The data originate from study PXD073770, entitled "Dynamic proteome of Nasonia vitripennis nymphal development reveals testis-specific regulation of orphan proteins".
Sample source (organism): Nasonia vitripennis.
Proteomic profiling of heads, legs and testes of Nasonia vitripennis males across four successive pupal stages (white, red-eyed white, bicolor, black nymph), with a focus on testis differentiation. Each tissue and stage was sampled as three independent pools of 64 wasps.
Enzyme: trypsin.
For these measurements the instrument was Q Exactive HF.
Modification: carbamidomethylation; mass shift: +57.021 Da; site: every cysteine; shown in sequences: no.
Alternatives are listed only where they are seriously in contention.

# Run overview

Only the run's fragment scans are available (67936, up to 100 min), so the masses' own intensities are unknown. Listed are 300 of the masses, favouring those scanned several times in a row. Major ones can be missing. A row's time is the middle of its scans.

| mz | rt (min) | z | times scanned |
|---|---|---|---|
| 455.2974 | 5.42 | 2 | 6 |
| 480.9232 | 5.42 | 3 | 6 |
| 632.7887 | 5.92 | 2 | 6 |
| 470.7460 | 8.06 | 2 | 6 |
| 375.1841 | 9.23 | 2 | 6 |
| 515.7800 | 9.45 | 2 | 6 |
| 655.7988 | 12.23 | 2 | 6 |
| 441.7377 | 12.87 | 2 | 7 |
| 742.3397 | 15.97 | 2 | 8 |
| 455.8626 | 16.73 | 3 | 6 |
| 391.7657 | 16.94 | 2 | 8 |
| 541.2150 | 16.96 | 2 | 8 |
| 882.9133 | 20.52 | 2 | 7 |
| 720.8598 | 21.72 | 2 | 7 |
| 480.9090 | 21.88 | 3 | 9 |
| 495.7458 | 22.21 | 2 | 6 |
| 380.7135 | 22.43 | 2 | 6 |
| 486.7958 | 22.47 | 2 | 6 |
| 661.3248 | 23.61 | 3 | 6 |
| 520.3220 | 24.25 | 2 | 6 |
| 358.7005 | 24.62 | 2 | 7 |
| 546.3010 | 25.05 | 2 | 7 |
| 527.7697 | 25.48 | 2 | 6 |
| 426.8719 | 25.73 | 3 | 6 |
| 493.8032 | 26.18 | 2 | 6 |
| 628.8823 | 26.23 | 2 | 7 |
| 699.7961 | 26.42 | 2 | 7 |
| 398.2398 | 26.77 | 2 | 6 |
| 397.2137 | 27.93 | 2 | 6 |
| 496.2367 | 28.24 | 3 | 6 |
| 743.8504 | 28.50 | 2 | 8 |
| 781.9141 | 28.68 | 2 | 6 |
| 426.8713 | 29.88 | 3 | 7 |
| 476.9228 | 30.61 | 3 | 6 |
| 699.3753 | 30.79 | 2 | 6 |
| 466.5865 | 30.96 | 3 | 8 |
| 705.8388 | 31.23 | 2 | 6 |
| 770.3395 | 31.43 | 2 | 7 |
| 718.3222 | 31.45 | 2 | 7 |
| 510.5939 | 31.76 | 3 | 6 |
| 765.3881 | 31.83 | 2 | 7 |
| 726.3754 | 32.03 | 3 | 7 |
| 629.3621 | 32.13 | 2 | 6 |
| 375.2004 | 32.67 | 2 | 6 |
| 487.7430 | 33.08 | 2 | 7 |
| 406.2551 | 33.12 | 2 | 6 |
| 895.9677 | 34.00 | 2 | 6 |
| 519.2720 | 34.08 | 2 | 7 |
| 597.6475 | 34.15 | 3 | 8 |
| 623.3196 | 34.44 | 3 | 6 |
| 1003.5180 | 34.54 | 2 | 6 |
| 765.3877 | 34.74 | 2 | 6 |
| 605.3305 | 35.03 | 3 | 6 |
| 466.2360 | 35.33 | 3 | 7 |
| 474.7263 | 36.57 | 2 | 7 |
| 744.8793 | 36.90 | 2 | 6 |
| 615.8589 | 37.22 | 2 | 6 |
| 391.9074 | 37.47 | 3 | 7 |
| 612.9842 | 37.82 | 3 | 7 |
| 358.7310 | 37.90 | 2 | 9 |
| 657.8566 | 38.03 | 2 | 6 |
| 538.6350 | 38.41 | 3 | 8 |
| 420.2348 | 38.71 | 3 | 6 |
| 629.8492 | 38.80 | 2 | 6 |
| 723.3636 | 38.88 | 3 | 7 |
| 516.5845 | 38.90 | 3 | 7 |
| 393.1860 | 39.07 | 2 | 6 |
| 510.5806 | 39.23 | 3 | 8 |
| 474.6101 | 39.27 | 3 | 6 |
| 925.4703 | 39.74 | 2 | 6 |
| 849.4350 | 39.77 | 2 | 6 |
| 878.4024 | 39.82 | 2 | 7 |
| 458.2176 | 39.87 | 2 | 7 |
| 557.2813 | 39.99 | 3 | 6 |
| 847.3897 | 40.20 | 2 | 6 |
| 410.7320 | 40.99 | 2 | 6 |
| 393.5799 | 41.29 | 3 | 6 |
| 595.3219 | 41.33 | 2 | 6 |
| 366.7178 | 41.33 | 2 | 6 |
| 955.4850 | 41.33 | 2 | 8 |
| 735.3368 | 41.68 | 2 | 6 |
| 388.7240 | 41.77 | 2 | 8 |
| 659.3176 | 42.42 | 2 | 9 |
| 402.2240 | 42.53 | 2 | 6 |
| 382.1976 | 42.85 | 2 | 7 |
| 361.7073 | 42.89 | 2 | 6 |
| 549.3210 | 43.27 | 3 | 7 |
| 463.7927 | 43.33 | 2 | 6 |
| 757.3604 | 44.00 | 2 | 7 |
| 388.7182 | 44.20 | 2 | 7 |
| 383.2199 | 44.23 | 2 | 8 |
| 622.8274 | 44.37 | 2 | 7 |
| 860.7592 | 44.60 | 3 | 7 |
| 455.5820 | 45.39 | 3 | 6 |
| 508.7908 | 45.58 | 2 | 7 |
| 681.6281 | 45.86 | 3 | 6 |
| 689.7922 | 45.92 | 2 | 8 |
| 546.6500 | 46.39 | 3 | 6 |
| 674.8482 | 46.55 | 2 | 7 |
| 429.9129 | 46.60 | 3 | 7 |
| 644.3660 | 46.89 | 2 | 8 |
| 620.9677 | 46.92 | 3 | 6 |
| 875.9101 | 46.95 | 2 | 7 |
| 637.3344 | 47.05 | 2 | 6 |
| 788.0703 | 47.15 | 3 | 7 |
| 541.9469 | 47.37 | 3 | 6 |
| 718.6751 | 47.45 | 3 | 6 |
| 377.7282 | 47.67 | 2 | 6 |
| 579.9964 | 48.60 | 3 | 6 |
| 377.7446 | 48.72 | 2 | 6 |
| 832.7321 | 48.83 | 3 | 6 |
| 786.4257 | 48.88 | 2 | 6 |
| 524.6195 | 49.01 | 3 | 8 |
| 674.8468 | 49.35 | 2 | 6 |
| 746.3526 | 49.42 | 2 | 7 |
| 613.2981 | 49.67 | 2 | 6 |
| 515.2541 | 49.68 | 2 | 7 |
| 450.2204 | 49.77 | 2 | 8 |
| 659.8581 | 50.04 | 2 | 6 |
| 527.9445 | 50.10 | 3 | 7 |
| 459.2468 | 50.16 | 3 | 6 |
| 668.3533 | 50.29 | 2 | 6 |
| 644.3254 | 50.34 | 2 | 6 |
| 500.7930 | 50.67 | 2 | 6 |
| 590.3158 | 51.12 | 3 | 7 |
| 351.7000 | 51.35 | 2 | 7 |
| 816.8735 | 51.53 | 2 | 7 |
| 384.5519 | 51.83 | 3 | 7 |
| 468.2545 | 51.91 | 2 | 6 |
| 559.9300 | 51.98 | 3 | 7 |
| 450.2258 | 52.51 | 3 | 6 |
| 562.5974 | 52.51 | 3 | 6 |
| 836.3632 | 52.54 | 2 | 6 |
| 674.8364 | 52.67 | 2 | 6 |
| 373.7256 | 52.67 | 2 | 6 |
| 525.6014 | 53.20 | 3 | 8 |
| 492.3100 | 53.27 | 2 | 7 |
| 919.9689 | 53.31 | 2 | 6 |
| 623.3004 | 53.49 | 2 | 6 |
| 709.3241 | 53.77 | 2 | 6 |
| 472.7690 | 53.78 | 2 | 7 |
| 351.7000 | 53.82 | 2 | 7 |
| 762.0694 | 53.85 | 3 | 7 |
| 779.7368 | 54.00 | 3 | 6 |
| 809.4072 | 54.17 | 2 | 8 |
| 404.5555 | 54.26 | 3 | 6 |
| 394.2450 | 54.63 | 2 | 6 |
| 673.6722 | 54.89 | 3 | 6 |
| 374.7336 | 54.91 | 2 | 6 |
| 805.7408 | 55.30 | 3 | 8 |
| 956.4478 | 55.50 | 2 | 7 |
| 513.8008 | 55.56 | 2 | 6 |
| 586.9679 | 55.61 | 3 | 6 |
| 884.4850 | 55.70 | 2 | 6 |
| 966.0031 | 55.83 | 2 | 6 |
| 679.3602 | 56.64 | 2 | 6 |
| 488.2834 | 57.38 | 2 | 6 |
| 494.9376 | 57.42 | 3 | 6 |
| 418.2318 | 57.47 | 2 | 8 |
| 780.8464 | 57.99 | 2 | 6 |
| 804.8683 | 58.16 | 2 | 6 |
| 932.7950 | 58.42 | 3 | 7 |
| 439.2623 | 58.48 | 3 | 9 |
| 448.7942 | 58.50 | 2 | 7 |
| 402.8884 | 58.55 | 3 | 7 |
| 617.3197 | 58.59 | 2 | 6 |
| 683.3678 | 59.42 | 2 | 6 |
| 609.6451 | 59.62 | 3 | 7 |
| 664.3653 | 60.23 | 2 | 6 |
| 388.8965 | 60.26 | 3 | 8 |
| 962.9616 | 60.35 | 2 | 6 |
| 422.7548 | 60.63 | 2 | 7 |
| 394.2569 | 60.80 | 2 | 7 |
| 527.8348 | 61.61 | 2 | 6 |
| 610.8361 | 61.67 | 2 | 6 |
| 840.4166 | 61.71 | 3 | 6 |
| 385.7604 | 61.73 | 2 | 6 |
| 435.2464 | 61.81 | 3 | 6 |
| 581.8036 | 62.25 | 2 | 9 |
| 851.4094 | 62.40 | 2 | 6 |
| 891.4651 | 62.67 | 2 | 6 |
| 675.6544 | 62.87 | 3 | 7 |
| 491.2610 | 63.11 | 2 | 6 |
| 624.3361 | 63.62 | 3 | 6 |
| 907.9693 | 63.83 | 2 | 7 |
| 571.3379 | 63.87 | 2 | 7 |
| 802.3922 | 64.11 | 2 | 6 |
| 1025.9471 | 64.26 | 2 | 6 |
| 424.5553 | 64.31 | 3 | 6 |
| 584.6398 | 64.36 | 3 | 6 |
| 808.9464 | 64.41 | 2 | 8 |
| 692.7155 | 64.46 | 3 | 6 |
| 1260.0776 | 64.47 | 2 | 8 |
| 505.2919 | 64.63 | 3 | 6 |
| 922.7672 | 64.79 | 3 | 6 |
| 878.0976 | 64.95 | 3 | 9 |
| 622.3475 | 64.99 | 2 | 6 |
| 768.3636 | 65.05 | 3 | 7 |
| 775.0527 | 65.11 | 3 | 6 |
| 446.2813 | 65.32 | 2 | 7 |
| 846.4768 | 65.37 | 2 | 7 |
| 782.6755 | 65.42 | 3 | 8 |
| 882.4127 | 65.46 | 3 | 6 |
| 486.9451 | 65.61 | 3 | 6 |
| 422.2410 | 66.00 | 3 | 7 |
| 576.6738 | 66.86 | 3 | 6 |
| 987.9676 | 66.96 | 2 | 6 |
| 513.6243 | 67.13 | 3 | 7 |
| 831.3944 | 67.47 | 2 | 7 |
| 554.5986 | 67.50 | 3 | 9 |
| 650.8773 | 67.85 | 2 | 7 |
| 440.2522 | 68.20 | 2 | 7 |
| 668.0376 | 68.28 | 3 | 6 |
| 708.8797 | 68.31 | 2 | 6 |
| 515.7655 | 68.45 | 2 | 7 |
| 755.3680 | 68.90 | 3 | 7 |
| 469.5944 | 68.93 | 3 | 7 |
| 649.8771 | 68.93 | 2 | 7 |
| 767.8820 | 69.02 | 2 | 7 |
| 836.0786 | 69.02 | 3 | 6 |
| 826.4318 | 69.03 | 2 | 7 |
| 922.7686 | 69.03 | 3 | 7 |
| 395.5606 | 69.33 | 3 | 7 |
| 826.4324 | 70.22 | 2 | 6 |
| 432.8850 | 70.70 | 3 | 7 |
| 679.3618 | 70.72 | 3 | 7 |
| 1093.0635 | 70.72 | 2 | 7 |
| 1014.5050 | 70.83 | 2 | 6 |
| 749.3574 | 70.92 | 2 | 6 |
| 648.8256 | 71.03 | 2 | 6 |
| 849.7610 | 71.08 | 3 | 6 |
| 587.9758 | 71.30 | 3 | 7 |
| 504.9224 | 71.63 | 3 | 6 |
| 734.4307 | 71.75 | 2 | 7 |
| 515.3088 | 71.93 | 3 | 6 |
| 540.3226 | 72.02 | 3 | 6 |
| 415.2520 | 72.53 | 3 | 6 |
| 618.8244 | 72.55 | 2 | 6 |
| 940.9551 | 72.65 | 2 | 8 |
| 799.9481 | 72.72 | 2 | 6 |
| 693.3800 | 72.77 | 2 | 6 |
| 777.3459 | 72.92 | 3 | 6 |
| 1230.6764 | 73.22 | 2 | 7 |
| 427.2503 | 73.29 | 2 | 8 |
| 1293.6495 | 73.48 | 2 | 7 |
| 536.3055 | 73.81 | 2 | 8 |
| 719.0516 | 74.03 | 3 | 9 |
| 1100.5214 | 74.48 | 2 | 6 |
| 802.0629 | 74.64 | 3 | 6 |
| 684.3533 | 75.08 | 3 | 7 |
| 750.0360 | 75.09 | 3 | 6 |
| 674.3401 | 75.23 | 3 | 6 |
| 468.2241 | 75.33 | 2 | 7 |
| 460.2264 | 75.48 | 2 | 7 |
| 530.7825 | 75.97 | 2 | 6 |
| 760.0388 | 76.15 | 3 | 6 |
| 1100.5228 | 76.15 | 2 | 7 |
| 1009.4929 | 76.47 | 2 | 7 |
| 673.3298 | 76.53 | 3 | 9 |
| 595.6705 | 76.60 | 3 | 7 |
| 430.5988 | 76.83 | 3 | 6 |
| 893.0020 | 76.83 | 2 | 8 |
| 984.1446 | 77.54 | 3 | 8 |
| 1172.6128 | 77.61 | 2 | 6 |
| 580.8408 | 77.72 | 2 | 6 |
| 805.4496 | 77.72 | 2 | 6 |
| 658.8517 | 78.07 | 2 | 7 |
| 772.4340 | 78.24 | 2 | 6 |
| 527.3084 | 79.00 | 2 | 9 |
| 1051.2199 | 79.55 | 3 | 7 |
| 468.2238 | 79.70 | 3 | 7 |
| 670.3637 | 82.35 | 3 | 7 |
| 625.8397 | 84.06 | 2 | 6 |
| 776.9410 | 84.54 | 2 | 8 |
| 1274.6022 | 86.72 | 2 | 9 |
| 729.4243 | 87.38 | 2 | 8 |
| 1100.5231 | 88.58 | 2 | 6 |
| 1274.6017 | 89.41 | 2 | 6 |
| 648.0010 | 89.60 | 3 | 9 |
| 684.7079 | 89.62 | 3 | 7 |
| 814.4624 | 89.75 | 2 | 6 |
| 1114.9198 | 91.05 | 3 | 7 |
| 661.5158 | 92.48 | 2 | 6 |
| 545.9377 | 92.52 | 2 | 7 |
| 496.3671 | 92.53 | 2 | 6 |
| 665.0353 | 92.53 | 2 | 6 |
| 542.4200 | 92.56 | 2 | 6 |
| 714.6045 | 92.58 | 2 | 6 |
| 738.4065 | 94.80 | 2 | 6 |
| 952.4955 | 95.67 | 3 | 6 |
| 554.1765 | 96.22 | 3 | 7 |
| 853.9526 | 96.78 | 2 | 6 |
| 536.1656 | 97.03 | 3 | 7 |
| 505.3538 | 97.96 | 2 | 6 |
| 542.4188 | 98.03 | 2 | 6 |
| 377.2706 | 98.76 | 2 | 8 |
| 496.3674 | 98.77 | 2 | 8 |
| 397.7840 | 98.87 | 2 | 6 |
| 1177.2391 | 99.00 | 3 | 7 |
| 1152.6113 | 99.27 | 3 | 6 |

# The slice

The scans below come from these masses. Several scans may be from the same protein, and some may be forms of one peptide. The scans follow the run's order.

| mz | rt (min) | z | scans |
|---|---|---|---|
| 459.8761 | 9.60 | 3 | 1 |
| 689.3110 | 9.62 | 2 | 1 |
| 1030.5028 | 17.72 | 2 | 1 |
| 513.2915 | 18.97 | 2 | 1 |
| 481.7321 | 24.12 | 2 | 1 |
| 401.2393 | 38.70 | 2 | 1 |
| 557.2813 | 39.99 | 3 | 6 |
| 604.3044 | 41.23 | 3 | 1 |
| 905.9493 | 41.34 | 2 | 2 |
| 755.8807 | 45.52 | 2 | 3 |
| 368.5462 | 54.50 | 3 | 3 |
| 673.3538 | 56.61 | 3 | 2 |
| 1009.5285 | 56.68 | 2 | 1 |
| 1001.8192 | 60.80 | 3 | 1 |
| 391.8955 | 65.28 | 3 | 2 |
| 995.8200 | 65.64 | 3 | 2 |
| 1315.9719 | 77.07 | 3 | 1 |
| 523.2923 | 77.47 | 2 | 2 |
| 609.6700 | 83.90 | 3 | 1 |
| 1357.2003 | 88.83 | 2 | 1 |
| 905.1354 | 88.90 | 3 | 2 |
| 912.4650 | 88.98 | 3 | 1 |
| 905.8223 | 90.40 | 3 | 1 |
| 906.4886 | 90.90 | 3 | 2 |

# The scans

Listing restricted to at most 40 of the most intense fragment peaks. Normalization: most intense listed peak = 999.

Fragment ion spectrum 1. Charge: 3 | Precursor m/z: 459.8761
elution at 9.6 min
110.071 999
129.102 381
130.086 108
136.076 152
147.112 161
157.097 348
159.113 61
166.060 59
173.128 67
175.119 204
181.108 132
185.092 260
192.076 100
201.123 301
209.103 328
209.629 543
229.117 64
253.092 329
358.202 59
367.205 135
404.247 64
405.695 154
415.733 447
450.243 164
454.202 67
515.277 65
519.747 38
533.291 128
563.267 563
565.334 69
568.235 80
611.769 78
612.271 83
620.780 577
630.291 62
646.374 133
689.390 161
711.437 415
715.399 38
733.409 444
Assignment: HDSVEYNDSRR
ID confidence: 99%
Also possible: none found
From: Obscurin (A0A7M7QAM3)
Fragment assignments: 110.071 (imm(H)), 136.076 (imm(Y)), 175.119 (y1), 201.123 (internal VE-CO), 209.629 (y3^2), 229.117 (internal VE), 253.092 (b2), 405.695 (y6^2), 454.202 (precursor-NH3^3), 519.747 (y8^2), 563.267 (y9^2), 568.235 (b5), 611.769 (y10-H2O^2), 612.271 (y10-NH3^2), 620.780 (y10^2), 630.291 (y5-NH3)

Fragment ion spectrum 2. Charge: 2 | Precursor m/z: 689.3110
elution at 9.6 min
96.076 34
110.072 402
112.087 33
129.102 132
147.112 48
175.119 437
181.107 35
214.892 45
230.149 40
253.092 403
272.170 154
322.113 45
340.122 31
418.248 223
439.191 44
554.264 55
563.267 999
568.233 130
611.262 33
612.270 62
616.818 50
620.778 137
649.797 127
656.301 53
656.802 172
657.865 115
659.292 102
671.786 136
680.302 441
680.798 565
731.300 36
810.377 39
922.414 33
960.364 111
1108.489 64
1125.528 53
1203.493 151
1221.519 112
Same neutral mass as scan 1, in a different charge state and at about the same time. The peaks in common include scan 1's b2, b5, y1, y9^2 and y10^2.
Assignment: HDSVEYNDSRR
ID confidence: 99%
Also possible: none found
From: Obscurin (A0A7M7QAM3)
Fragment assignments: 110.072 (imm(H)), 112.087 (imm(R-NH3)), 175.119 (y1), 253.092 (b2), 322.113 (b3-H2O), 340.122 (b3), 418.248 (y3), 439.191 (b4), 554.264 (y9-H2O^2), 563.267 (y9^2), 568.233 (b5), 612.270 (y10-NH3^2), 620.778 (y10^2), 680.302 (precursor-H2O^2), 680.798 (precursor-NH3^2), 731.300 (b6), 810.377 (y6), 922.414 (y7-NH3), 960.364 (b8), 1108.489 (y9-NH3), 1125.528 (y9), 1203.493 (b10)

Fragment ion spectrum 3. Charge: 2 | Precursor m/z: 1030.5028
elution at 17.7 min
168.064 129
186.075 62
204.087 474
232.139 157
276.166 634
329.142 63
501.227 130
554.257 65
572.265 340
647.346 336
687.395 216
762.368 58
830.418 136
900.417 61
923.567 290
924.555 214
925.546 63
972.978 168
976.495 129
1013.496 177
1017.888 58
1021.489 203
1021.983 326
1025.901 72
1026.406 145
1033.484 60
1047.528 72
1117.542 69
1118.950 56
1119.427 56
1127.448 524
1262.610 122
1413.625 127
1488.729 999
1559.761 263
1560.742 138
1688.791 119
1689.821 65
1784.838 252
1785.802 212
Assignment: DKQEAPESQATLDKQDTR
ID confidence: 99%
Also possible: none found
From: Obscurin (A0A7M7QAM3)
Fragment assignments: 276.166 (y2), 329.142 (internal QEA), 501.227 (b4), 554.257 (b5-H2O), 572.265 (b5), 647.346 (y5), 762.368 (y6), 900.417 (y16-NH3^2), 972.978 (y17^2), 976.495 (y8), 1021.489 (precursor-H2O^2), 1021.983 (precursor-NH3^2), 1047.528 (y9), 1262.610 (y11), 1413.625 (b13), 1488.729 (y13), 1559.761 (y14), 1688.791 (y15), 1784.838 (b16)

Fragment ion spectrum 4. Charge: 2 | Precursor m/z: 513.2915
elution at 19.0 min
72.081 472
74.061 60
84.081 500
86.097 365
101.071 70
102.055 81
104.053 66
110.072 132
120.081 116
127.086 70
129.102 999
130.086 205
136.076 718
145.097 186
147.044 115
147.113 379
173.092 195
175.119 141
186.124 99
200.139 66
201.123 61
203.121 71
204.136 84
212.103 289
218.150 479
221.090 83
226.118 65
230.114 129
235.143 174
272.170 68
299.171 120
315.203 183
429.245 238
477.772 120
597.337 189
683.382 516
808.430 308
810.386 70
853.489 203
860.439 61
Assignment: ATGLPRPDAK
ID confidence: 99%
Also possible: none found
From: Obscurin (A0A7M7QAM3)
Fragment assignments: 74.061 (imm(T)), 84.081 (imm(K-NH3)), 86.097 (imm(L/I)), 129.102 (y1-H2O), 130.086 (y1-NH3), 145.097 (a2), 147.113 (y1), 173.092 (b2), 200.139 (y2-H2O), 201.123 (y2-NH3), 212.103 (b3-H2O), 218.150 (y2), 230.114 (b3), 477.772 (y9^2), 683.382 (y6), 808.430 (b8), 853.489 (y8)

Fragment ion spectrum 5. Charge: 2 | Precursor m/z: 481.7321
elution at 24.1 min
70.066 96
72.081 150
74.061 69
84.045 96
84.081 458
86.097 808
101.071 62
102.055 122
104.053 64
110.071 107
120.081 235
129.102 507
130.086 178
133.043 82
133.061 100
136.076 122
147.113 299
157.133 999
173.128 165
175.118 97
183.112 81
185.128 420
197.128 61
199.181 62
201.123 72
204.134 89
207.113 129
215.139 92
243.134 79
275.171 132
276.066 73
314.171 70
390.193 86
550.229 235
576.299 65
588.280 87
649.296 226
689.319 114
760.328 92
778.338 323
Assignment: ALEVCDAGK
ID confidence: 99%
Also possible: none found
From: Obscurin (A0A7M7QAM3)
Fragment assignments: 72.081 (imm(V)), 84.045 (imm(E-H2O)), 84.081 (imm(K-NH3)), 86.097 (imm(L/I)), 102.055 (imm(E)), 129.102 (y1-H2O), 130.086 (y1-NH3), 133.043 (imm(C(cam))), 147.113 (y1), 157.133 (a2), 185.128 (b2), 204.134 (y2), 215.139 (internal LE-CO), 243.134 (internal LE), 275.171 (y3), 276.066 (internal CD), 314.171 (b3), 390.193 (y4), 550.229 (y5), 649.296 (y6), 760.328 (y7-H2O), 778.338 (y7)

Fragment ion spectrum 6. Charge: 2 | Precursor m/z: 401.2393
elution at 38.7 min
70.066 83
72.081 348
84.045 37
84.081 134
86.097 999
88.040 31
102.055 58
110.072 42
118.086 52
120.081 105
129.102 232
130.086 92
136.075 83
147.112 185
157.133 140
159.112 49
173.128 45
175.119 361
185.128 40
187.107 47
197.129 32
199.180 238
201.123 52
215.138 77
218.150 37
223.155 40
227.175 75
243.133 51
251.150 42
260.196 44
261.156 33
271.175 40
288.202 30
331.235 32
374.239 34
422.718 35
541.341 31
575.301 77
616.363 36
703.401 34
Assignment: LIEDALK
ID confidence: 50%
Also possible: LLEDALK - 50%
From: Obscurin (A0A7M7QAM3)
Fragment assignments (best match): 84.045 (imm(E-H2O)), 84.081 (imm(K-NH3)), 86.097 (imm(L/I)), 88.040 (imm(D)), 102.055 (imm(E)), 129.102 (y1-H2O), 130.086 (y1-NH3), 147.112 (y1), 157.133 (internal AL-CO), 185.128 (internal AL), 199.180 (a2), 215.138 (internal IE-CO), 227.175 (b2), 243.133 (internal IE), 260.196 (y2), 331.235 (y3), 575.301 (y5)
Another precursor seems to contribute: VSLELGGK, 2+, precursor 401.74. Ions: 187.107 (b2), 261.156 (y3), 374.239 (y4), 616.363 (y6), 703.401 (y7)

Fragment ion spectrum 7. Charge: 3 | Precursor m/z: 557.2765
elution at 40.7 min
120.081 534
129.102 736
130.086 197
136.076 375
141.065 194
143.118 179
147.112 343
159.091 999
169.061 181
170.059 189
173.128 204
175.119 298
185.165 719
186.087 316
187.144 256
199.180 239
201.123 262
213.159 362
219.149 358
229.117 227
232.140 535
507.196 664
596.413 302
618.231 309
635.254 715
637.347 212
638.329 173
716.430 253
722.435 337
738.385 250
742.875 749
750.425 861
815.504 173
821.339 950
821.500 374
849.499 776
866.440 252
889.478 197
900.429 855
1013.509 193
Assignment: ANPRPTIVWQCDGR
ID confidence: 99%
Also possible: none found
From: Obscurin (A0A7M7QAM3)
Fragment assignments: 159.091 (imm(W)), 169.061 (b2-NH3), 175.119 (y1), 185.165 (internal IV-CO), 186.087 (b2), 213.159 (internal IV), 232.140 (y2), 507.196 (y4), 618.231 (y5-NH3), 635.254 (y5), 637.347 (b6), 722.435 (a7), 742.875 (y12^2), 750.425 (b7), 821.339 (y6), 821.500 (a8), 849.499 (b8)

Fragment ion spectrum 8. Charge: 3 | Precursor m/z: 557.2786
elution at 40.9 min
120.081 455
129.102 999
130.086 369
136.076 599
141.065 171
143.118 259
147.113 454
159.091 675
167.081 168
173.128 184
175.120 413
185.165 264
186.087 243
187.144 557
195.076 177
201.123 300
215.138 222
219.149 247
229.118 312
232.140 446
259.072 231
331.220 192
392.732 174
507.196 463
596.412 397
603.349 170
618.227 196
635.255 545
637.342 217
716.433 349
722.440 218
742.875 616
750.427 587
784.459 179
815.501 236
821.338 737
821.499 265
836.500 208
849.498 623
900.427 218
The same precursor as scan 7 and at about the same time. The peaks in common include scan 7's b7, b8, y1, y2, y4, y5, y6 and y12^2.
Assignment: ANPRPTIVWQCDGR
ID confidence: 99%
Also possible: none found
From: Obscurin (A0A7M7QAM3)
Fragment assignments: 159.091 (imm(W)), 175.120 (y1), 186.087 (b2), 187.144 (internal TI-CO), 215.138 (internal TI), 232.140 (y2), 507.196 (y4), 618.227 (y5-NH3), 635.255 (y5), 637.342 (b6), 742.875 (y12^2), 750.427 (b7), 821.338 (y6), 821.499 (a8), 849.498 (b8)

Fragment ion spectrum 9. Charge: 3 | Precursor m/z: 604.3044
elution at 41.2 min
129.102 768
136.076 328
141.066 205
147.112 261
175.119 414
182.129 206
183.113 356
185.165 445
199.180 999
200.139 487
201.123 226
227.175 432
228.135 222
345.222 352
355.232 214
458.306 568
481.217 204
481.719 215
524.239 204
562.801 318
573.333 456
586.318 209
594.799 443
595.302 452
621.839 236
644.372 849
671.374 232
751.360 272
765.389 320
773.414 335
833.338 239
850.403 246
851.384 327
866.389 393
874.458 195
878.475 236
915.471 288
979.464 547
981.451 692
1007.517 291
Assignment: VLNEHGEASTEADLGLR
ID confidence: 99%
Also possible: none found
From: Obscurin (A0A7M7QAM3)
Fragment assignments: 175.119 (y1), 185.165 (a2), 345.222 (y3), 458.306 (y4), 573.333 (y5), 644.372 (y6), 773.414 (y7), 850.403 (b8), 874.458 (y8)

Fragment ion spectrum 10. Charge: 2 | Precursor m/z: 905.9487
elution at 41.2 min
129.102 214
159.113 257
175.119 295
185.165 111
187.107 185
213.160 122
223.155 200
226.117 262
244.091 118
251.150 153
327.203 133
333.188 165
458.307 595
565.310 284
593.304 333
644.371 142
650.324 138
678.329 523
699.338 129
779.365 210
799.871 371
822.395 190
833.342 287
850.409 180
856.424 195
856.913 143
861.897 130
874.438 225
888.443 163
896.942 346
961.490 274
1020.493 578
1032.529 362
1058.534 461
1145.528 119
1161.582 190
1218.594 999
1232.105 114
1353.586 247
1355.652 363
The same neutral mass as scan 9, in a different charge state and at about the same time. Shared peaks include that scan's b8, y1, y4 and y6.
Assignment: VLNEHGEASTEADLGLR
ID confidence: 99%
Also possible: none found
From: Obscurin (A0A7M7QAM3)
Fragment assignments: 175.119 (y1), 185.165 (a2), 213.160 (b2), 244.091 (internal NE), 327.203 (b3), 458.307 (y4), 565.310 (a5), 593.304 (b5), 644.371 (y6), 650.324 (b6), 678.329 (y13^2), 779.365 (b7), 799.871 (y15^2), 850.409 (b8), 896.942 (precursor-H2O^2), 961.490 (y9), 1032.529 (y10), 1161.582 (y11), 1218.594 (y12), 1353.586 (b13), 1355.652 (y13)

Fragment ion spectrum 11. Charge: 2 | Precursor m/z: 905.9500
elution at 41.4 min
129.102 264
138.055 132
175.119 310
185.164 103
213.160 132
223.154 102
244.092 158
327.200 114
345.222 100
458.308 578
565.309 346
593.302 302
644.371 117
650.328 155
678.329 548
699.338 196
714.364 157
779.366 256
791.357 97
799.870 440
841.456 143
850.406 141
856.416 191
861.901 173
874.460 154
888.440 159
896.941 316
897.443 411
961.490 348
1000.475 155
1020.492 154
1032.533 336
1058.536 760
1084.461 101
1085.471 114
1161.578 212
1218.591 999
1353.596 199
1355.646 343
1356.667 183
Same precursor as scan 10 and at about the same time. Recurring here: that scan's y6, y9, y10, y11, y12, y13, y13^2 and y15^2.
Assignment: VLNEHGEASTEADLGLR
ID confidence: 99%
Also possible: none found
From: Obscurin (A0A7M7QAM3)
Fragment assignments: 175.119 (y1), 185.164 (a2), 213.160 (b2), 244.092 (internal NE), 327.200 (b3), 345.222 (y3), 458.308 (y4), 565.309 (a5), 593.302 (b5), 644.371 (y6), 650.328 (b6), 678.329 (y13^2), 779.366 (b7), 791.357 (y15-NH3^2), 799.870 (y15^2), 850.406 (b8), 856.416 (y16^2), 874.460 (y8), 896.941 (precursor-H2O^2), 897.443 (precursor-NH3^2), 961.490 (y9), 1032.533 (y10), 1161.578 (y11), 1218.591 (y12), 1353.596 (b13), 1355.646 (y13)

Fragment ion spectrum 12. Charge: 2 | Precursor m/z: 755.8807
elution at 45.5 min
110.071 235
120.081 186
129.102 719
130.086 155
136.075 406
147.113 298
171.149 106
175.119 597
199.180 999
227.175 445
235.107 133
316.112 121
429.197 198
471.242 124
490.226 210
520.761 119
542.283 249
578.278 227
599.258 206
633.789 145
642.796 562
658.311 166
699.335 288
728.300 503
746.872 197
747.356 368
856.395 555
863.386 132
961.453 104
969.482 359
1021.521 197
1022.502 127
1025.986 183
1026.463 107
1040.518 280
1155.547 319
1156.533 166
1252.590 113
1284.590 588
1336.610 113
Assignment: LIEDALKECTYR
ID confidence: 99%
Also possible: none found
From: Obscurin (A0A7M7QAM3)
Fragment assignments: 136.075 (imm(Y)), 175.119 (y1), 199.180 (a2), 227.175 (b2), 316.112 (internal EDA), 429.197 (internal IEDA), 471.242 (b4), 520.761 (y8^2), 542.283 (b5), 578.278 (y9^2), 599.258 (y4), 633.789 (y10-H2O^2), 642.796 (y10^2), 699.335 (y11^2), 728.300 (y5), 746.872 (precursor-H2O^2), 747.356 (precursor-NH3^2), 856.395 (y6), 969.482 (y7), 1022.502 (y8-H2O), 1040.518 (y8), 1155.547 (y9), 1284.590 (y10)

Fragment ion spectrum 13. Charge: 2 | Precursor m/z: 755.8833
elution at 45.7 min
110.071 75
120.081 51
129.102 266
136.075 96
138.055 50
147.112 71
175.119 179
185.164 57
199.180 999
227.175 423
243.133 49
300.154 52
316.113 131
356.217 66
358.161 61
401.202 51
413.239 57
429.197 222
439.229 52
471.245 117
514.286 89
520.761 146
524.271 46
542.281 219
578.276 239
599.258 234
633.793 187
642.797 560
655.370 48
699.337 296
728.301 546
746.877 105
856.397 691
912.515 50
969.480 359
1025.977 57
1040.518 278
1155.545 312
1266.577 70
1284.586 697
Same precursor as scan 12 and at about the same time. Shared peaks include that scan's y7, y8, y8^2, y9, y9^2, y10, y10^2 and y11^2.
Assignment: LIEDALKECTYR
ID confidence: 99%
Also possible: none found
From: Obscurin (A0A7M7QAM3)
Fragment assignments: 136.075 (imm(Y)), 175.119 (y1), 199.180 (a2), 227.175 (b2), 243.133 (internal IE), 300.154 (internal DAL), 316.113 (internal EDA), 356.217 (b3), 358.161 (internal IED), 429.197 (internal IEDA), 439.229 (y3), 471.245 (b4), 514.286 (a5), 520.761 (y8^2), 524.271 (b5-H2O), 542.281 (b5), 578.276 (y9^2), 599.258 (y4), 633.793 (y10-H2O^2), 642.797 (y10^2), 655.370 (b6), 699.337 (y11^2), 728.301 (y5), 746.877 (precursor-H2O^2), 856.397 (y6), 969.480 (y7), 1040.518 (y8), 1155.545 (y9), 1266.577 (y10-H2O), 1284.586 (y10)

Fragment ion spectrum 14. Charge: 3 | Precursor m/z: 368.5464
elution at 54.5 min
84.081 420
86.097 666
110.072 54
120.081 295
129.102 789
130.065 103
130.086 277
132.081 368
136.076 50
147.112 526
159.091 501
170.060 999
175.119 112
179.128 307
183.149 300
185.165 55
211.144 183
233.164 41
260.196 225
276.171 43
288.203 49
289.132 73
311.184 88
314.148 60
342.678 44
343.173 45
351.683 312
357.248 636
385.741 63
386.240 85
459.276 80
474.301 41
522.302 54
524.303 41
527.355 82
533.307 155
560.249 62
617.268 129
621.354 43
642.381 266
Assignment: WFKDGLPLK
ID confidence: 99%
Also possible: none found
From: Obscurin (A0A7M7QAM3)
Fragment assignments: 84.081 (imm(K-NH3)), 86.097 (imm(L/I)), 120.081 (imm(F)), 129.102 (y1-H2O), 130.086 (y1-NH3), 147.112 (y1), 159.091 (imm(W)), 179.128 (y3^2), 183.149 (internal LP-CO), 211.144 (internal LP), 260.196 (y2), 276.171 (internal FK), 357.248 (y3), 385.741 (y7^2), 459.276 (y8^2), 527.355 (y5), 560.249 (b4-NH3), 617.268 (b5-NH3), 642.381 (y6)

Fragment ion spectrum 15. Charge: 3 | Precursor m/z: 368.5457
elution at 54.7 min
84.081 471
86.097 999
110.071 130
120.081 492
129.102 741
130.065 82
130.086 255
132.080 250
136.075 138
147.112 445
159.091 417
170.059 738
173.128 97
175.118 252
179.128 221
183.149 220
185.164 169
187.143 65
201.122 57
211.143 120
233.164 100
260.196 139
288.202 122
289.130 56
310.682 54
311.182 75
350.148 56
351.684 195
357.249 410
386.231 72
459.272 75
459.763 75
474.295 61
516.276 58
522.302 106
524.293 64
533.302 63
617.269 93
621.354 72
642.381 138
Same precursor as scan 14 and at about the same time. The peaks in common include that scan's y1, y2, y3, y3^2, y6 and y8^2.
Assignment: WFKDGLPLK
ID confidence: 99%
Also possible: none found
From: Obscurin (A0A7M7QAM3)
Fragment assignments: 84.081 (imm(K-NH3)), 86.097 (imm(L/I)), 120.081 (imm(F)), 129.102 (y1-H2O), 130.086 (y1-NH3), 147.112 (y1), 159.091 (imm(W)), 179.128 (y3^2), 183.149 (internal LP-CO), 211.143 (internal LP), 260.196 (y2), 357.249 (y3), 459.272 (y8^2), 617.269 (b5-NH3), 642.381 (y6)

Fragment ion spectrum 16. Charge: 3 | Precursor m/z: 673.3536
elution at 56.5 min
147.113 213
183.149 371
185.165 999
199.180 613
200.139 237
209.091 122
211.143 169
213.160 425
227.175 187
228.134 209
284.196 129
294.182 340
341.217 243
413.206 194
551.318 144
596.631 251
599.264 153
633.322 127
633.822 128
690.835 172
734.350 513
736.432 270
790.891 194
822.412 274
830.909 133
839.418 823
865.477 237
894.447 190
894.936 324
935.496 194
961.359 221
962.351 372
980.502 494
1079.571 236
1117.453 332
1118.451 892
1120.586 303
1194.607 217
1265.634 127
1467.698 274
Assignment: LVQPLSDADVDEGKTGVFK
ID confidence: 99%
Also possible: none found
From: Obscurin (A0A7M7QAM3)
Fragment assignments: 147.113 (y1), 183.149 (internal PL-CO), 185.165 (a2), 200.139 (internal VQ-CO), 211.143 (internal PL), 213.160 (b2), 228.134 (internal VQ), 294.182 (y2), 341.217 (b3), 551.318 (y5), 599.264 (internal PLSDAD), 633.322 (y12^2), 633.822 (y12^2+i), 690.835 (y13^2), 734.350 (y14^2), 736.432 (y7), 790.891 (y15^2), 830.909 (y16-NH3^2), 839.418 (y16^2), 865.477 (y8), 894.447 (y17-H2O^2), 894.936 (y17-NH3^2), 980.502 (y9), 1079.571 (y10), 1194.607 (y11), 1265.634 (y12), 1467.698 (y14)

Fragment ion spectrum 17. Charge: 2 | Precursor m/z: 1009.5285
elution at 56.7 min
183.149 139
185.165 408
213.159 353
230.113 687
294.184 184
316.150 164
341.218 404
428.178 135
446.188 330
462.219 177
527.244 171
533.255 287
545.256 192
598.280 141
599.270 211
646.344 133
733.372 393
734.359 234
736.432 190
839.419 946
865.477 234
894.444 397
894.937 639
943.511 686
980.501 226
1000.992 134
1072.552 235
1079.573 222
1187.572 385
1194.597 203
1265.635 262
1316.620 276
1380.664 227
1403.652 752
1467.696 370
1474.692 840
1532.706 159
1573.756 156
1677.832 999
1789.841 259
The same neutral mass as scan 16, in a different charge state and at about the same time. Shared peaks include that scan's y7, y8, y9, y10, y11, y12, y14 and y16^2.
Assignment: LVQPLSDADVDEGKTGVFK
ID confidence: 99%
Also possible: none found
From: Obscurin (A0A7M7QAM3)
Fragment assignments: 185.165 (a2), 213.159 (b2), 294.184 (y2), 316.150 (internal LSD), 341.218 (b3), 599.270 (internal PLSDAD), 736.432 (y7), 839.419 (y16^2), 865.477 (y8), 894.444 (y17-H2O^2), 894.937 (y17-NH3^2), 980.501 (y9), 1079.573 (y10), 1194.597 (y11), 1265.635 (y12), 1380.664 (y13), 1467.696 (y14), 1677.832 (y16)
Another precursor seems to contribute: TQTDVASEDEPISLADAEK, 2+, precursor 1009.97. Ions: 230.113 (b2), 446.188 (b4), 462.219 (y4), 533.255 (y5), 545.256 (b5), 646.344 (y6), 733.372 (y7), 943.511 (y9), 1072.552 (y10), 1187.572 (y11), 1316.620 (y12), 1403.652 (y13), 1474.692 (y14), 1573.756 (y15), 1789.841 (y17)

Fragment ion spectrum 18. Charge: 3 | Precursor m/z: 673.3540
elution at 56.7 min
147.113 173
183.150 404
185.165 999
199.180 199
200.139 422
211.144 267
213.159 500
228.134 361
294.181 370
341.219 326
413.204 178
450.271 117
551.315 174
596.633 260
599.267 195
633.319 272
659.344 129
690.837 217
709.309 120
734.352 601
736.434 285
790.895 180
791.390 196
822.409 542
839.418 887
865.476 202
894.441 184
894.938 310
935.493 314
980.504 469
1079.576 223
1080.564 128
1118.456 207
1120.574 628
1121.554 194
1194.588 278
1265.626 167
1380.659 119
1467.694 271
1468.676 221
The same precursor as scan 16 and at about the same time. Recurring here: that scan's y11, y12, y12^2, y13^2, y14, y14^2, y15^2 and y16^2.
Assignment: LVQPLSDADVDEGKTGVFK
ID confidence: 99%
Also possible: none found
From: Obscurin (A0A7M7QAM3)
Fragment assignments: 147.113 (y1), 183.150 (internal PL-CO), 185.165 (a2), 200.139 (internal VQ-CO), 211.144 (internal PL), 213.159 (b2), 228.134 (internal VQ), 294.181 (y2), 341.219 (b3), 413.204 (internal PLSD), 450.271 (y4), 551.315 (y5), 599.267 (internal PLSDAD), 633.319 (y12^2), 690.837 (y13^2), 734.352 (y14^2), 736.434 (y7), 790.895 (y15^2), 791.390 (y15^2+i), 839.418 (y16^2), 865.476 (y8), 894.441 (y17-H2O^2), 894.938 (y17-NH3^2), 980.504 (y9), 1079.576 (y10), 1194.588 (y11), 1265.626 (y12), 1380.659 (y13), 1467.694 (y14)

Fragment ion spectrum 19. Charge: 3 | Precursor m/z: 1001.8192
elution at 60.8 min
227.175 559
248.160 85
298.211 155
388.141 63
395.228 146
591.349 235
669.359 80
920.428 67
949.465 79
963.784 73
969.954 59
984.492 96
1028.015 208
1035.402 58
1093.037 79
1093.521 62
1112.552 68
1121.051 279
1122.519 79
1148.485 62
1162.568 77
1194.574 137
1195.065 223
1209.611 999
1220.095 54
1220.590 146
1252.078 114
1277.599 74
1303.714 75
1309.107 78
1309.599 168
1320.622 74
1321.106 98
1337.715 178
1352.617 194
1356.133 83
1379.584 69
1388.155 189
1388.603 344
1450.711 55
Assignment: ILASNDM(ox)GESSEEATLKPYTEQPVFTK with an M+2 precursor
ID confidence: 98%
Also possible: none found
From: Obscurin (A0A7M7QAM3)
Fragment assignments: 227.175 (b2), 248.160 (y2), 298.211 (b3), 395.228 (y3), 591.349 (y5), 669.359 (y11^2), 984.492 (y17^2), 1028.015 (y18^2), 1112.552 (y9), 1121.051 (y20^2), 1162.568 (y21-CH4SO^2), 1194.574 (y21^2), 1209.611 (y10), 1252.078 (y22^2), 1309.107 (y23^2), 1309.599 (y23^2+i), 1320.622 (y24-CH4SO^2), 1337.715 (y11), 1352.617 (y24^2)

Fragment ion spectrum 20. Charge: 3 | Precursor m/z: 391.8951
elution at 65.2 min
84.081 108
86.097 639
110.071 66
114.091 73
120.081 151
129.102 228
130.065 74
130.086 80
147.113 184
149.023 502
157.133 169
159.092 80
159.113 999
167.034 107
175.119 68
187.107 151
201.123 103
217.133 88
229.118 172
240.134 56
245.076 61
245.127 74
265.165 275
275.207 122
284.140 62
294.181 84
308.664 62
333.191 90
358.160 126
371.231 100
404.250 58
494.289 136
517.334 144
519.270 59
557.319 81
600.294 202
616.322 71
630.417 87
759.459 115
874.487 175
Assignment: SVLDEILEKK
ID confidence: 99%
Also possible: none found
From: Obscurin (A0A7M7QAM3)
Fragment assignments: 84.081 (imm(K-NH3)), 86.097 (imm(L/I)), 129.102 (y1-H2O), 130.086 (y1-NH3), 147.113 (y1), 159.113 (a2), 187.107 (b2), 201.123 (internal LD-CO), 229.118 (internal LD), 245.076 (internal DE), 275.207 (y2), 358.160 (internal LDE), 371.231 (y6-H2O^2), 404.250 (y3), 494.289 (y8^2), 517.334 (y4), 630.417 (y5), 759.459 (y6), 874.487 (y7)

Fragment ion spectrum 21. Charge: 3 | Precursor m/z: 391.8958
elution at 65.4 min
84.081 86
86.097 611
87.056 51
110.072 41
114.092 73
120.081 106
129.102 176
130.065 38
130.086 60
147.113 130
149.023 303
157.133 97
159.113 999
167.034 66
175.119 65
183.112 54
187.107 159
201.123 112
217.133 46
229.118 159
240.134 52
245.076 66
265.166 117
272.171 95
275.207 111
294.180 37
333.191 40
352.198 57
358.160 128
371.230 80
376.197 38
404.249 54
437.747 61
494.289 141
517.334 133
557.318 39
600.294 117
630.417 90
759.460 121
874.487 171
Same precursor as scan 20 and at about the same time. Recurring here: scan 20's y1, y2, y3, y4, y5, y6, y7 and y8^2.
Assignment: SVLDEILEKK
ID confidence: 99%
Also possible: none found
From: Obscurin (A0A7M7QAM3)
Fragment assignments: 84.081 (imm(K-NH3)), 86.097 (imm(L/I)), 129.102 (y1-H2O), 130.086 (y1-NH3), 147.113 (y1), 159.113 (a2), 187.107 (b2), 201.123 (internal LD-CO), 229.118 (internal LD), 245.076 (internal DE), 275.207 (y2), 358.160 (internal LDE), 371.230 (y6-H2O^2), 404.249 (y3), 437.747 (y7^2), 494.289 (y8^2), 517.334 (y4), 630.417 (y5), 759.460 (y6), 874.487 (y7)

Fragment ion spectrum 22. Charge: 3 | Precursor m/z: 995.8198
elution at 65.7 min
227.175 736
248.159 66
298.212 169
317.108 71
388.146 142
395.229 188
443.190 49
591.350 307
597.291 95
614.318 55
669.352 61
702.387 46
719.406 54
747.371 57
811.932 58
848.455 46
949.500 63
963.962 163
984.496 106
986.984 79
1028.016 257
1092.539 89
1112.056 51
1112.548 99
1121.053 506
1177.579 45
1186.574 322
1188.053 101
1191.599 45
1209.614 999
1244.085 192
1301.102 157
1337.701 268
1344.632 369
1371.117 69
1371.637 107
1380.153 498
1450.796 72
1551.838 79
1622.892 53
Assignment: ILASNDMGESSEEATLKPYTEQPVFTK
ID confidence: 99%
Also possible: none found
From: Obscurin (A0A7M7QAM3)
Fragment assignments: 227.175 (b2), 248.159 (y2), 298.212 (b3), 317.108 (internal SND), 388.146 (internal ASND), 395.229 (y3), 591.350 (y5), 597.291 (b6-NH3), 614.318 (b6), 669.352 (y11^2), 702.387 (y6-NH3), 719.406 (y6), 811.932 (y14^2), 848.455 (y7), 949.500 (y8), 984.496 (y17^2), 1028.016 (y18^2), 1092.539 (y19^2), 1112.056 (y20-H2O^2), 1112.548 (y9), 1121.053 (y20^2), 1177.579 (y21-H2O^2), 1186.574 (y21^2), 1191.599 (y10-H2O), 1209.614 (y10), 1244.085 (y22^2), 1301.102 (y23^2), 1337.701 (y11), 1344.632 (y24^2), 1371.117 (y25-H2O^2), 1371.637 (y25-NH3^2), 1380.153 (y25^2), 1450.796 (y12), 1551.838 (y13), 1622.892 (y14)

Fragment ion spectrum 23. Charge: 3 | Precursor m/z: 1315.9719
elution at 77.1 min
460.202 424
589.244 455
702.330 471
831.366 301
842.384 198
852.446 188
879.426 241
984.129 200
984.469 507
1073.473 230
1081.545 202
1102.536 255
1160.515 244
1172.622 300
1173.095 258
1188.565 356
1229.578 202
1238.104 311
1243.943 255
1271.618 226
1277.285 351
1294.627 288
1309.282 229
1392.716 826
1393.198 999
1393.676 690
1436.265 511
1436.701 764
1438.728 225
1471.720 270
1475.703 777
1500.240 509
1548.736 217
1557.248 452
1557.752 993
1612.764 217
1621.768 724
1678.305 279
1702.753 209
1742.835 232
Assignment: DTKDEIENGASPVIVSSSLEDRDIYETQSTQFEIK with an M+2 precursor
ID confidence: 90%
Also possible: none found
From: Obscurin (A0A7M7QAM3)
Fragment assignments: 460.202 (b4), 589.244 (b5), 702.330 (b6), 831.366 (b7), 852.446 (y7), 879.426 (y14^2), 1073.473 (b10), 1081.545 (y9), 1160.515 (b11), 1188.565 (y20^2), 1229.578 (b23^2), 1238.104 (y21^2), 1294.627 (y22^2), 1309.282 (precursor-H2O^3), 1392.716 (y24^2), 1471.720 (y26^2), 1500.240 (y27^2), 1548.736 (y28-NH3^2), 1557.248 (y28^2), 1557.752 (y28^2+i), 1612.764 (y29-H2O^2), 1621.768 (y29^2), 1678.305 (y30^2), 1742.835 (b17)

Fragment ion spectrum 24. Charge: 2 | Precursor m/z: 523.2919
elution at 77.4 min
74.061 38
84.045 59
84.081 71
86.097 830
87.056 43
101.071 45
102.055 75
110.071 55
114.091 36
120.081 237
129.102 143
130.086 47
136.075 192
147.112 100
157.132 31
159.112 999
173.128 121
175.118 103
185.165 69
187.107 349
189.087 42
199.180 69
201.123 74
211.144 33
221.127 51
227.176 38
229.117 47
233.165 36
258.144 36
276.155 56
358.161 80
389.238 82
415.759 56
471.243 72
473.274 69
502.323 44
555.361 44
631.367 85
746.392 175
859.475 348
Against scan 20, the neutral mass is about 128.09 Da lighter. The peaks in common include scan 20's b2 and y1. Moved by the same mass: that scan's y3 to 276.155 (y2 here), y4 to 389.238 (y3 here), y5 to 502.323 (y4 here), y6 to 631.367 (y5 here), y7 to 746.392 (y6 here).
Assignment: SVLDEILEK
ID confidence: 99%
Also possible: none found
From: Obscurin (A0A7M7QAM3)
Fragment assignments: 84.045 (imm(E-H2O)), 84.081 (imm(K-NH3)), 86.097 (imm(L/I)), 102.055 (imm(E)), 129.102 (y1-H2O), 130.086 (y1-NH3), 147.112 (y1), 159.112 (a2), 187.107 (b2), 199.180 (internal IL-CO), 201.123 (internal LD-CO), 227.176 (internal IL), 229.117 (internal LD), 258.144 (y2-H2O), 276.155 (y2), 358.161 (internal LDE), 389.238 (y3), 471.243 (internal LDEI), 502.323 (y4), 631.367 (y5), 746.392 (y6), 859.475 (y7)

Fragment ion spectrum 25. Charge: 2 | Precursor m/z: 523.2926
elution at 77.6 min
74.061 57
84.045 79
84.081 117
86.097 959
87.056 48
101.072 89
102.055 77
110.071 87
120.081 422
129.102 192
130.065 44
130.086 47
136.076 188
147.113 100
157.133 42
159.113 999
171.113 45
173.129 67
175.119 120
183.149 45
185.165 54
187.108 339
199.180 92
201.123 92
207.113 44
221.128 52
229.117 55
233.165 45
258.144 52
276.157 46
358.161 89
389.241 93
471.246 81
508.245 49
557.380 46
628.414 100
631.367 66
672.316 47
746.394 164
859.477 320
Same precursor as scan 24 and at about the same time. Recurring here: that scan's b2, y1, y2, y3, y5, y6 and y7.
Assignment: SVLDEILEK
ID confidence: 99%
Also possible: none found
From: Obscurin (A0A7M7QAM3)
Fragment assignments: 84.045 (imm(E-H2O)), 84.081 (imm(K-NH3)), 86.097 (imm(L/I)), 102.055 (imm(E)), 129.102 (y1-H2O), 130.086 (y1-NH3), 147.113 (y1), 159.113 (a2), 187.108 (b2), 201.123 (internal LD-CO), 229.117 (internal LD), 258.144 (y2-H2O), 276.157 (y2), 358.161 (internal LDE), 389.241 (y3), 471.246 (internal LDEI), 631.367 (y5), 746.394 (y6), 859.477 (y7)

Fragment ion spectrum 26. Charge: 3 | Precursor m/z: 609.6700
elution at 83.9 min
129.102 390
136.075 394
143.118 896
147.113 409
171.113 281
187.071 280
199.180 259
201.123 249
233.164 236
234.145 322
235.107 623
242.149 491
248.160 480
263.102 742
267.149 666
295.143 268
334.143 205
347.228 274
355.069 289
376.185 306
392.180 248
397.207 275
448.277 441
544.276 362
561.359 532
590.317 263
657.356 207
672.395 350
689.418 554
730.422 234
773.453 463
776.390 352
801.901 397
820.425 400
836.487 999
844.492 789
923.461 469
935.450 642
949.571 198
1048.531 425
Assignment: IQYSTVGELFQLTVTK
ID confidence: 99%
Also possible: none found
From: Obscurin (A0A7M7QAM3)
Fragment assignments: 129.102 (y1-H2O), 136.075 (imm(Y)), 147.113 (y1), 242.149 (b2), 248.160 (y2), 347.228 (y3), 448.277 (y4), 561.359 (y5), 672.395 (y6-NH3), 689.418 (y6), 836.487 (y7), 949.571 (y8)

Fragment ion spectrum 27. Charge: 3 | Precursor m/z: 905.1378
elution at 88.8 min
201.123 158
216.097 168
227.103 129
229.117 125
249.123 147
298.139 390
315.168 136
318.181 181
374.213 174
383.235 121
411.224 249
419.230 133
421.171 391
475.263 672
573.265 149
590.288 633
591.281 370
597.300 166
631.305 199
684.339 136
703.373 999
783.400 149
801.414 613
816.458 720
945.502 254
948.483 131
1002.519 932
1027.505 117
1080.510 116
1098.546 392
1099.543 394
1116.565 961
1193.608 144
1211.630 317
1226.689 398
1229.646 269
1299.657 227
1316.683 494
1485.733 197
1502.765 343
Assignment: AVFTGDPIPEAIWSLNGEIIDTGAAR
ID confidence: 90%
Also possible: none found
From: Obscurin (A0A7M7QAM3)
Fragment assignments: 201.123 (internal SL), 227.103 (internal PE), 229.117 (internal ID), 249.123 (internal FT), 298.139 (internal PEA), 315.168 (internal SLN), 318.181 (b3), 374.213 (y4), 411.224 (internal IPEA), 419.230 (b4), 421.171 (internal FTGD), 475.263 (y5), 573.265 (b6-H2O), 590.288 (y6), 591.281 (b6), 597.300 (internal PEAIW), 684.339 (internal PEAIWS), 703.373 (y7), 783.400 (b8-H2O), 801.414 (b8), 816.458 (y8), 945.502 (y9), 948.483 (y18-NH3^2), 1002.519 (y10), 1027.505 (b10), 1098.546 (b11), 1099.543 (y11-NH3), 1116.565 (y11), 1193.608 (b12-H2O), 1211.630 (b12), 1229.646 (y12), 1299.657 (y13-NH3), 1316.683 (y13), 1485.733 (y14-NH3), 1502.765 (y14)

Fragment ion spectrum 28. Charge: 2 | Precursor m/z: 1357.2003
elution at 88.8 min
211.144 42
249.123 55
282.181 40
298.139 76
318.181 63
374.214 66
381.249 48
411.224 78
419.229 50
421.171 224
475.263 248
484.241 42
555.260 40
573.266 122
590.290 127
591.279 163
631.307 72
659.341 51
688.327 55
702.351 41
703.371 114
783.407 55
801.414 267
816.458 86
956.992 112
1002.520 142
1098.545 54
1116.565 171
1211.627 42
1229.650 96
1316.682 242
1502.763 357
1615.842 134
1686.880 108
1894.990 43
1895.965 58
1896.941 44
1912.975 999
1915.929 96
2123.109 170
The same neutral mass as scan 27, in a different charge state and at about the same time. The peaks in common include scan 27's y6, y7, y8, y10, y11, y12, y13 and y14.
Assignment: AVFTGDPIPEAIWSLNGEIIDTGAAR
ID confidence: 99%
Also possible: none found
From: Obscurin (A0A7M7QAM3)
Fragment assignments: 211.144 (internal PI), 249.123 (internal FT), 298.139 (internal PEA), 318.181 (b3), 374.214 (y4), 411.224 (internal IPEA), 419.229 (b4), 421.171 (internal FTGD), 475.263 (y5), 573.266 (b6-H2O), 590.290 (y6), 591.279 (b6), 688.327 (b7), 703.371 (y7), 783.407 (b8-H2O), 801.414 (b8), 816.458 (y8), 956.992 (y18^2), 1002.520 (y10), 1098.545 (b11), 1116.565 (y11), 1211.627 (b12), 1229.650 (y12), 1316.682 (y13), 1502.763 (y14), 1615.842 (y15), 1686.880 (y16), 1895.965 (y18-NH3), 1912.975 (y18), 2123.109 (y20)

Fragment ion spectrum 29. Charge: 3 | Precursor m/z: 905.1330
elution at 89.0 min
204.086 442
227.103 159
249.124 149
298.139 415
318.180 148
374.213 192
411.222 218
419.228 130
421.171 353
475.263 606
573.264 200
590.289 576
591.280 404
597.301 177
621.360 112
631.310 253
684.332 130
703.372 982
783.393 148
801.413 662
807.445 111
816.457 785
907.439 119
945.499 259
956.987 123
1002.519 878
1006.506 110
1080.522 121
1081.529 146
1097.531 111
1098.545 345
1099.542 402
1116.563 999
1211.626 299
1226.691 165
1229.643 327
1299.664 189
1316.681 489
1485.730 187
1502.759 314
The same neutral mass as scan 28, in a different charge state and at about the same time. Recurring here: scan 28's y7, y8, y10, y11, y12, y13, y14 and y18^2.
Assignment: AVFTGDPIPEAIWSLNGEIIDTGAAR
ID confidence: 99%
Also possible: none found
From: Obscurin (A0A7M7QAM3)
Fragment assignments: 227.103 (internal PE), 249.124 (internal FT), 298.139 (internal PEA), 318.180 (b3), 374.213 (y4), 411.222 (internal IPEA), 419.228 (b4), 421.171 (internal FTGD), 475.263 (y5), 573.264 (b6-H2O), 590.289 (y6), 591.280 (b6), 597.301 (internal PEAIW), 621.360 (internal PIPEAI), 684.332 (internal PEAIWS), 703.372 (y7), 801.413 (b8), 816.457 (y8), 945.499 (y9), 956.987 (y18^2), 1002.519 (y10), 1098.545 (b11), 1099.542 (y11-NH3), 1116.563 (y11), 1211.626 (b12), 1229.643 (y12), 1299.664 (y13-NH3), 1316.681 (y13), 1485.730 (y14-NH3), 1502.759 (y14)

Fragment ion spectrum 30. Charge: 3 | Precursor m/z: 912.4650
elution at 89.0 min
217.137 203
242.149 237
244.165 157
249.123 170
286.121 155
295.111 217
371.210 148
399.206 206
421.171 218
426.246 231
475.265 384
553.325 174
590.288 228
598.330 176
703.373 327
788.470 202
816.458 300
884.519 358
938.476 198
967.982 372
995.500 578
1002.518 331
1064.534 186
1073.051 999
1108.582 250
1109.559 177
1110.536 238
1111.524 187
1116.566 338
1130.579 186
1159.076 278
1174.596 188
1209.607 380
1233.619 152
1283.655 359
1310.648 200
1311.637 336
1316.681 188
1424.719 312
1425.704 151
Relative to scan 27, this peptide measures about 21.98 Da heavier. The peaks in common include scan 27's y5, y6, y7, y8, y10, y11 and y13. Moved by the same mass: that scan's b12 to 1233.619.
Assignment: AVFTGDPIPEAIWSLNGEIIDTGAAR + a sodium ion in place of a proton (+21.982 Da) (site open)
ID confidence: 90%
Also possible: none found
From: Obscurin (A0A7M7QAM3)
Fragment assignments: 249.123 (internal FT), 371.210 (internal AIW), 421.171 (internal FTGD), 475.265 (y5), 590.288 (y6), 703.373 (y7), 816.458 (y8), 967.982 (y18^2), 1002.518 (y10), 1064.534 (y20-NH3^2), 1073.051 (y20^2), 1116.566 (y11), 1130.579 (y21^2), 1159.076 (y22^2), 1209.607 (y23^2), 1233.619 (b12), 1316.681 (y13)

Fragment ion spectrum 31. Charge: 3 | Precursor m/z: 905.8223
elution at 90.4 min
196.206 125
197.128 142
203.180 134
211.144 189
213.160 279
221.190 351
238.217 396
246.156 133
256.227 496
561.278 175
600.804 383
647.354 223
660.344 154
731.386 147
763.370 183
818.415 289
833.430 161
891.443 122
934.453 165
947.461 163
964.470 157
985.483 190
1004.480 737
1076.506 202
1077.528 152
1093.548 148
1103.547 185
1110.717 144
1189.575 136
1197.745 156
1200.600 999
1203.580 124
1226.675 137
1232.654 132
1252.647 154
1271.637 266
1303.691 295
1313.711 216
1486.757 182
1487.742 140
Assignment: IVPIFEEFKDLLAPVGESAVWEAR
ID confidence: 90%
Also possible: none found
From: Obscurin (A0A7M7QAM3)
Fragment assignments: 197.128 (internal VP), 211.144 (internal PI), 213.160 (b2), 246.156 (y2), 561.278 (y4), 600.804 (y11^2), 660.344 (y5), 731.386 (y6), 763.370 (internal PIFEEF), 818.415 (y7), 947.461 (y8), 1004.480 (y9), 1103.547 (y10), 1200.600 (y11), 1271.637 (y12), 1313.711 (b11-H2O)

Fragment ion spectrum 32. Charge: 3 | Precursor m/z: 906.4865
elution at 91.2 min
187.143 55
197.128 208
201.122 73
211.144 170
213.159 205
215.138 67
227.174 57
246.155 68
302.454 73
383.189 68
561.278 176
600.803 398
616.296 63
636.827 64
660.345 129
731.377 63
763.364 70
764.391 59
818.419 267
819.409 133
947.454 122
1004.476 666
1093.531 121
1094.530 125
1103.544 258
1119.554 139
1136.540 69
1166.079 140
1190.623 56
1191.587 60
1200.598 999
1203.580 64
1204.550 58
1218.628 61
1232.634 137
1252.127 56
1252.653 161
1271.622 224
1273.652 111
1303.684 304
Assignment: IVPIFEEFKDLLAPVGESAVWEAR with an M+2 precursor
ID confidence: 99%
Also possible: none found
From: Obscurin (A0A7M7QAM3)
Fragment assignments: 197.128 (internal VP), 211.144 (internal PI), 213.159 (b2), 227.174 (internal LL), 246.155 (y2), 383.189 (internal PVGE), 561.278 (y4), 600.803 (y11^2), 616.296 (internal PIFEE), 660.345 (y5), 731.377 (y6), 763.364 (internal PIFEEF), 818.419 (y7), 947.454 (y8), 1004.476 (y9), 1103.544 (y10), 1200.598 (y11), 1218.628 (b10), 1252.127 (y22^2), 1271.622 (y12)

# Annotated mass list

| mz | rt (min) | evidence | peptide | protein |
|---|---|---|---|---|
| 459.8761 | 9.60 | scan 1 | HDSVEYNDSRR | Obscurin (A0A7M7QAM3) |
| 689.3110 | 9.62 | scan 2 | HDSVEYNDSRR | Obscurin (A0A7M7QAM3) |
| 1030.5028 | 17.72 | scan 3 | DKQEAPESQATLDKQDTR | Obscurin (A0A7M7QAM3) |
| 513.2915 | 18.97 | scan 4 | ATGLPRPDAK | Obscurin (A0A7M7QAM3) |
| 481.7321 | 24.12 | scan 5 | ALEVCDAGK | Obscurin (A0A7M7QAM3) |
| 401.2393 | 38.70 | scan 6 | LIEDALK (I or L uncertain) | Obscurin (A0A7M7QAM3) |
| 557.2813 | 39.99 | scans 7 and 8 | ANPRPTIVWQCDGR | Obscurin (A0A7M7QAM3) |
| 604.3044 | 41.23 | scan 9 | VLNEHGEASTEADLGLR | Obscurin (A0A7M7QAM3) |
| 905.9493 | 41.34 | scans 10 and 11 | VLNEHGEASTEADLGLR | Obscurin (A0A7M7QAM3) |
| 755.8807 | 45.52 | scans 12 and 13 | LIEDALKECTYR | Obscurin (A0A7M7QAM3) |
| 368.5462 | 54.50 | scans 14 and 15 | WFKDGLPLK | Obscurin (A0A7M7QAM3) |
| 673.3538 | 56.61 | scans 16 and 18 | LVQPLSDADVDEGKTGVFK | Obscurin (A0A7M7QAM3) |
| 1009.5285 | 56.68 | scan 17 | LVQPLSDADVDEGKTGVFK | Obscurin (A0A7M7QAM3) |
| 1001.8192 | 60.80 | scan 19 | ILASNDM(ox)GESSEEATLKPYTEQPVFTK with an M+2 precursor | Obscurin (A0A7M7QAM3) |
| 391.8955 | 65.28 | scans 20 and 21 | SVLDEILEKK | Obscurin (A0A7M7QAM3) |
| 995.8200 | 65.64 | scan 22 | ILASNDMGESSEEATLKPYTEQPVFTK | Obscurin (A0A7M7QAM3) |
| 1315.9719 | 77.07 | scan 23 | DTKDEIENGASPVIVSSSLEDRDIYETQSTQFEIK with an M+2 precursor | Obscurin (A0A7M7QAM3) |
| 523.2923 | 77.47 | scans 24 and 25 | SVLDEILEK | Obscurin (A0A7M7QAM3) |
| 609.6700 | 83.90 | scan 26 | IQYSTVGELFQLTVTK | Obscurin (A0A7M7QAM3) |
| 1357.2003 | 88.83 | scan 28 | AVFTGDPIPEAIWSLNGEIIDTGAAR | Obscurin (A0A7M7QAM3) |
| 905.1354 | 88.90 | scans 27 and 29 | AVFTGDPIPEAIWSLNGEIIDTGAAR | Obscurin (A0A7M7QAM3) |
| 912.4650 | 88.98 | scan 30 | AVFTGDPIPEAIWSLNGEIIDTGAAR plus a sodium ion in place of a proton (+21.982 Da), site not determined | Obscurin (A0A7M7QAM3) |
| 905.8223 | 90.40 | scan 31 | IVPIFEEFKDLLAPVGESAVWEAR | Obscurin (A0A7M7QAM3) |
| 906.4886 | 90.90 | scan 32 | IVPIFEEFKDLLAPVGESAVWEAR with an M+2 precursor | Obscurin (A0A7M7QAM3) |

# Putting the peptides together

- Scans 1, 2, 3, 4, 5, 6, 7, 8, 9, 10, 11, 12, 13, 14, 15, 16, 17, 18, 19, 20, 21, 22, 23, 24, 25, 26, 27, 28, 29, 30, 31 and 32: 17 peptides of Obscurin (A0A7M7QAM3). These scans cover residues 3129-3139, 3349-3430, 3435-3450, 3489-3533, 3542-3553, 3571-3611, 3614-3627, 3652-3660 and 3663-3689 of its 5796 residues.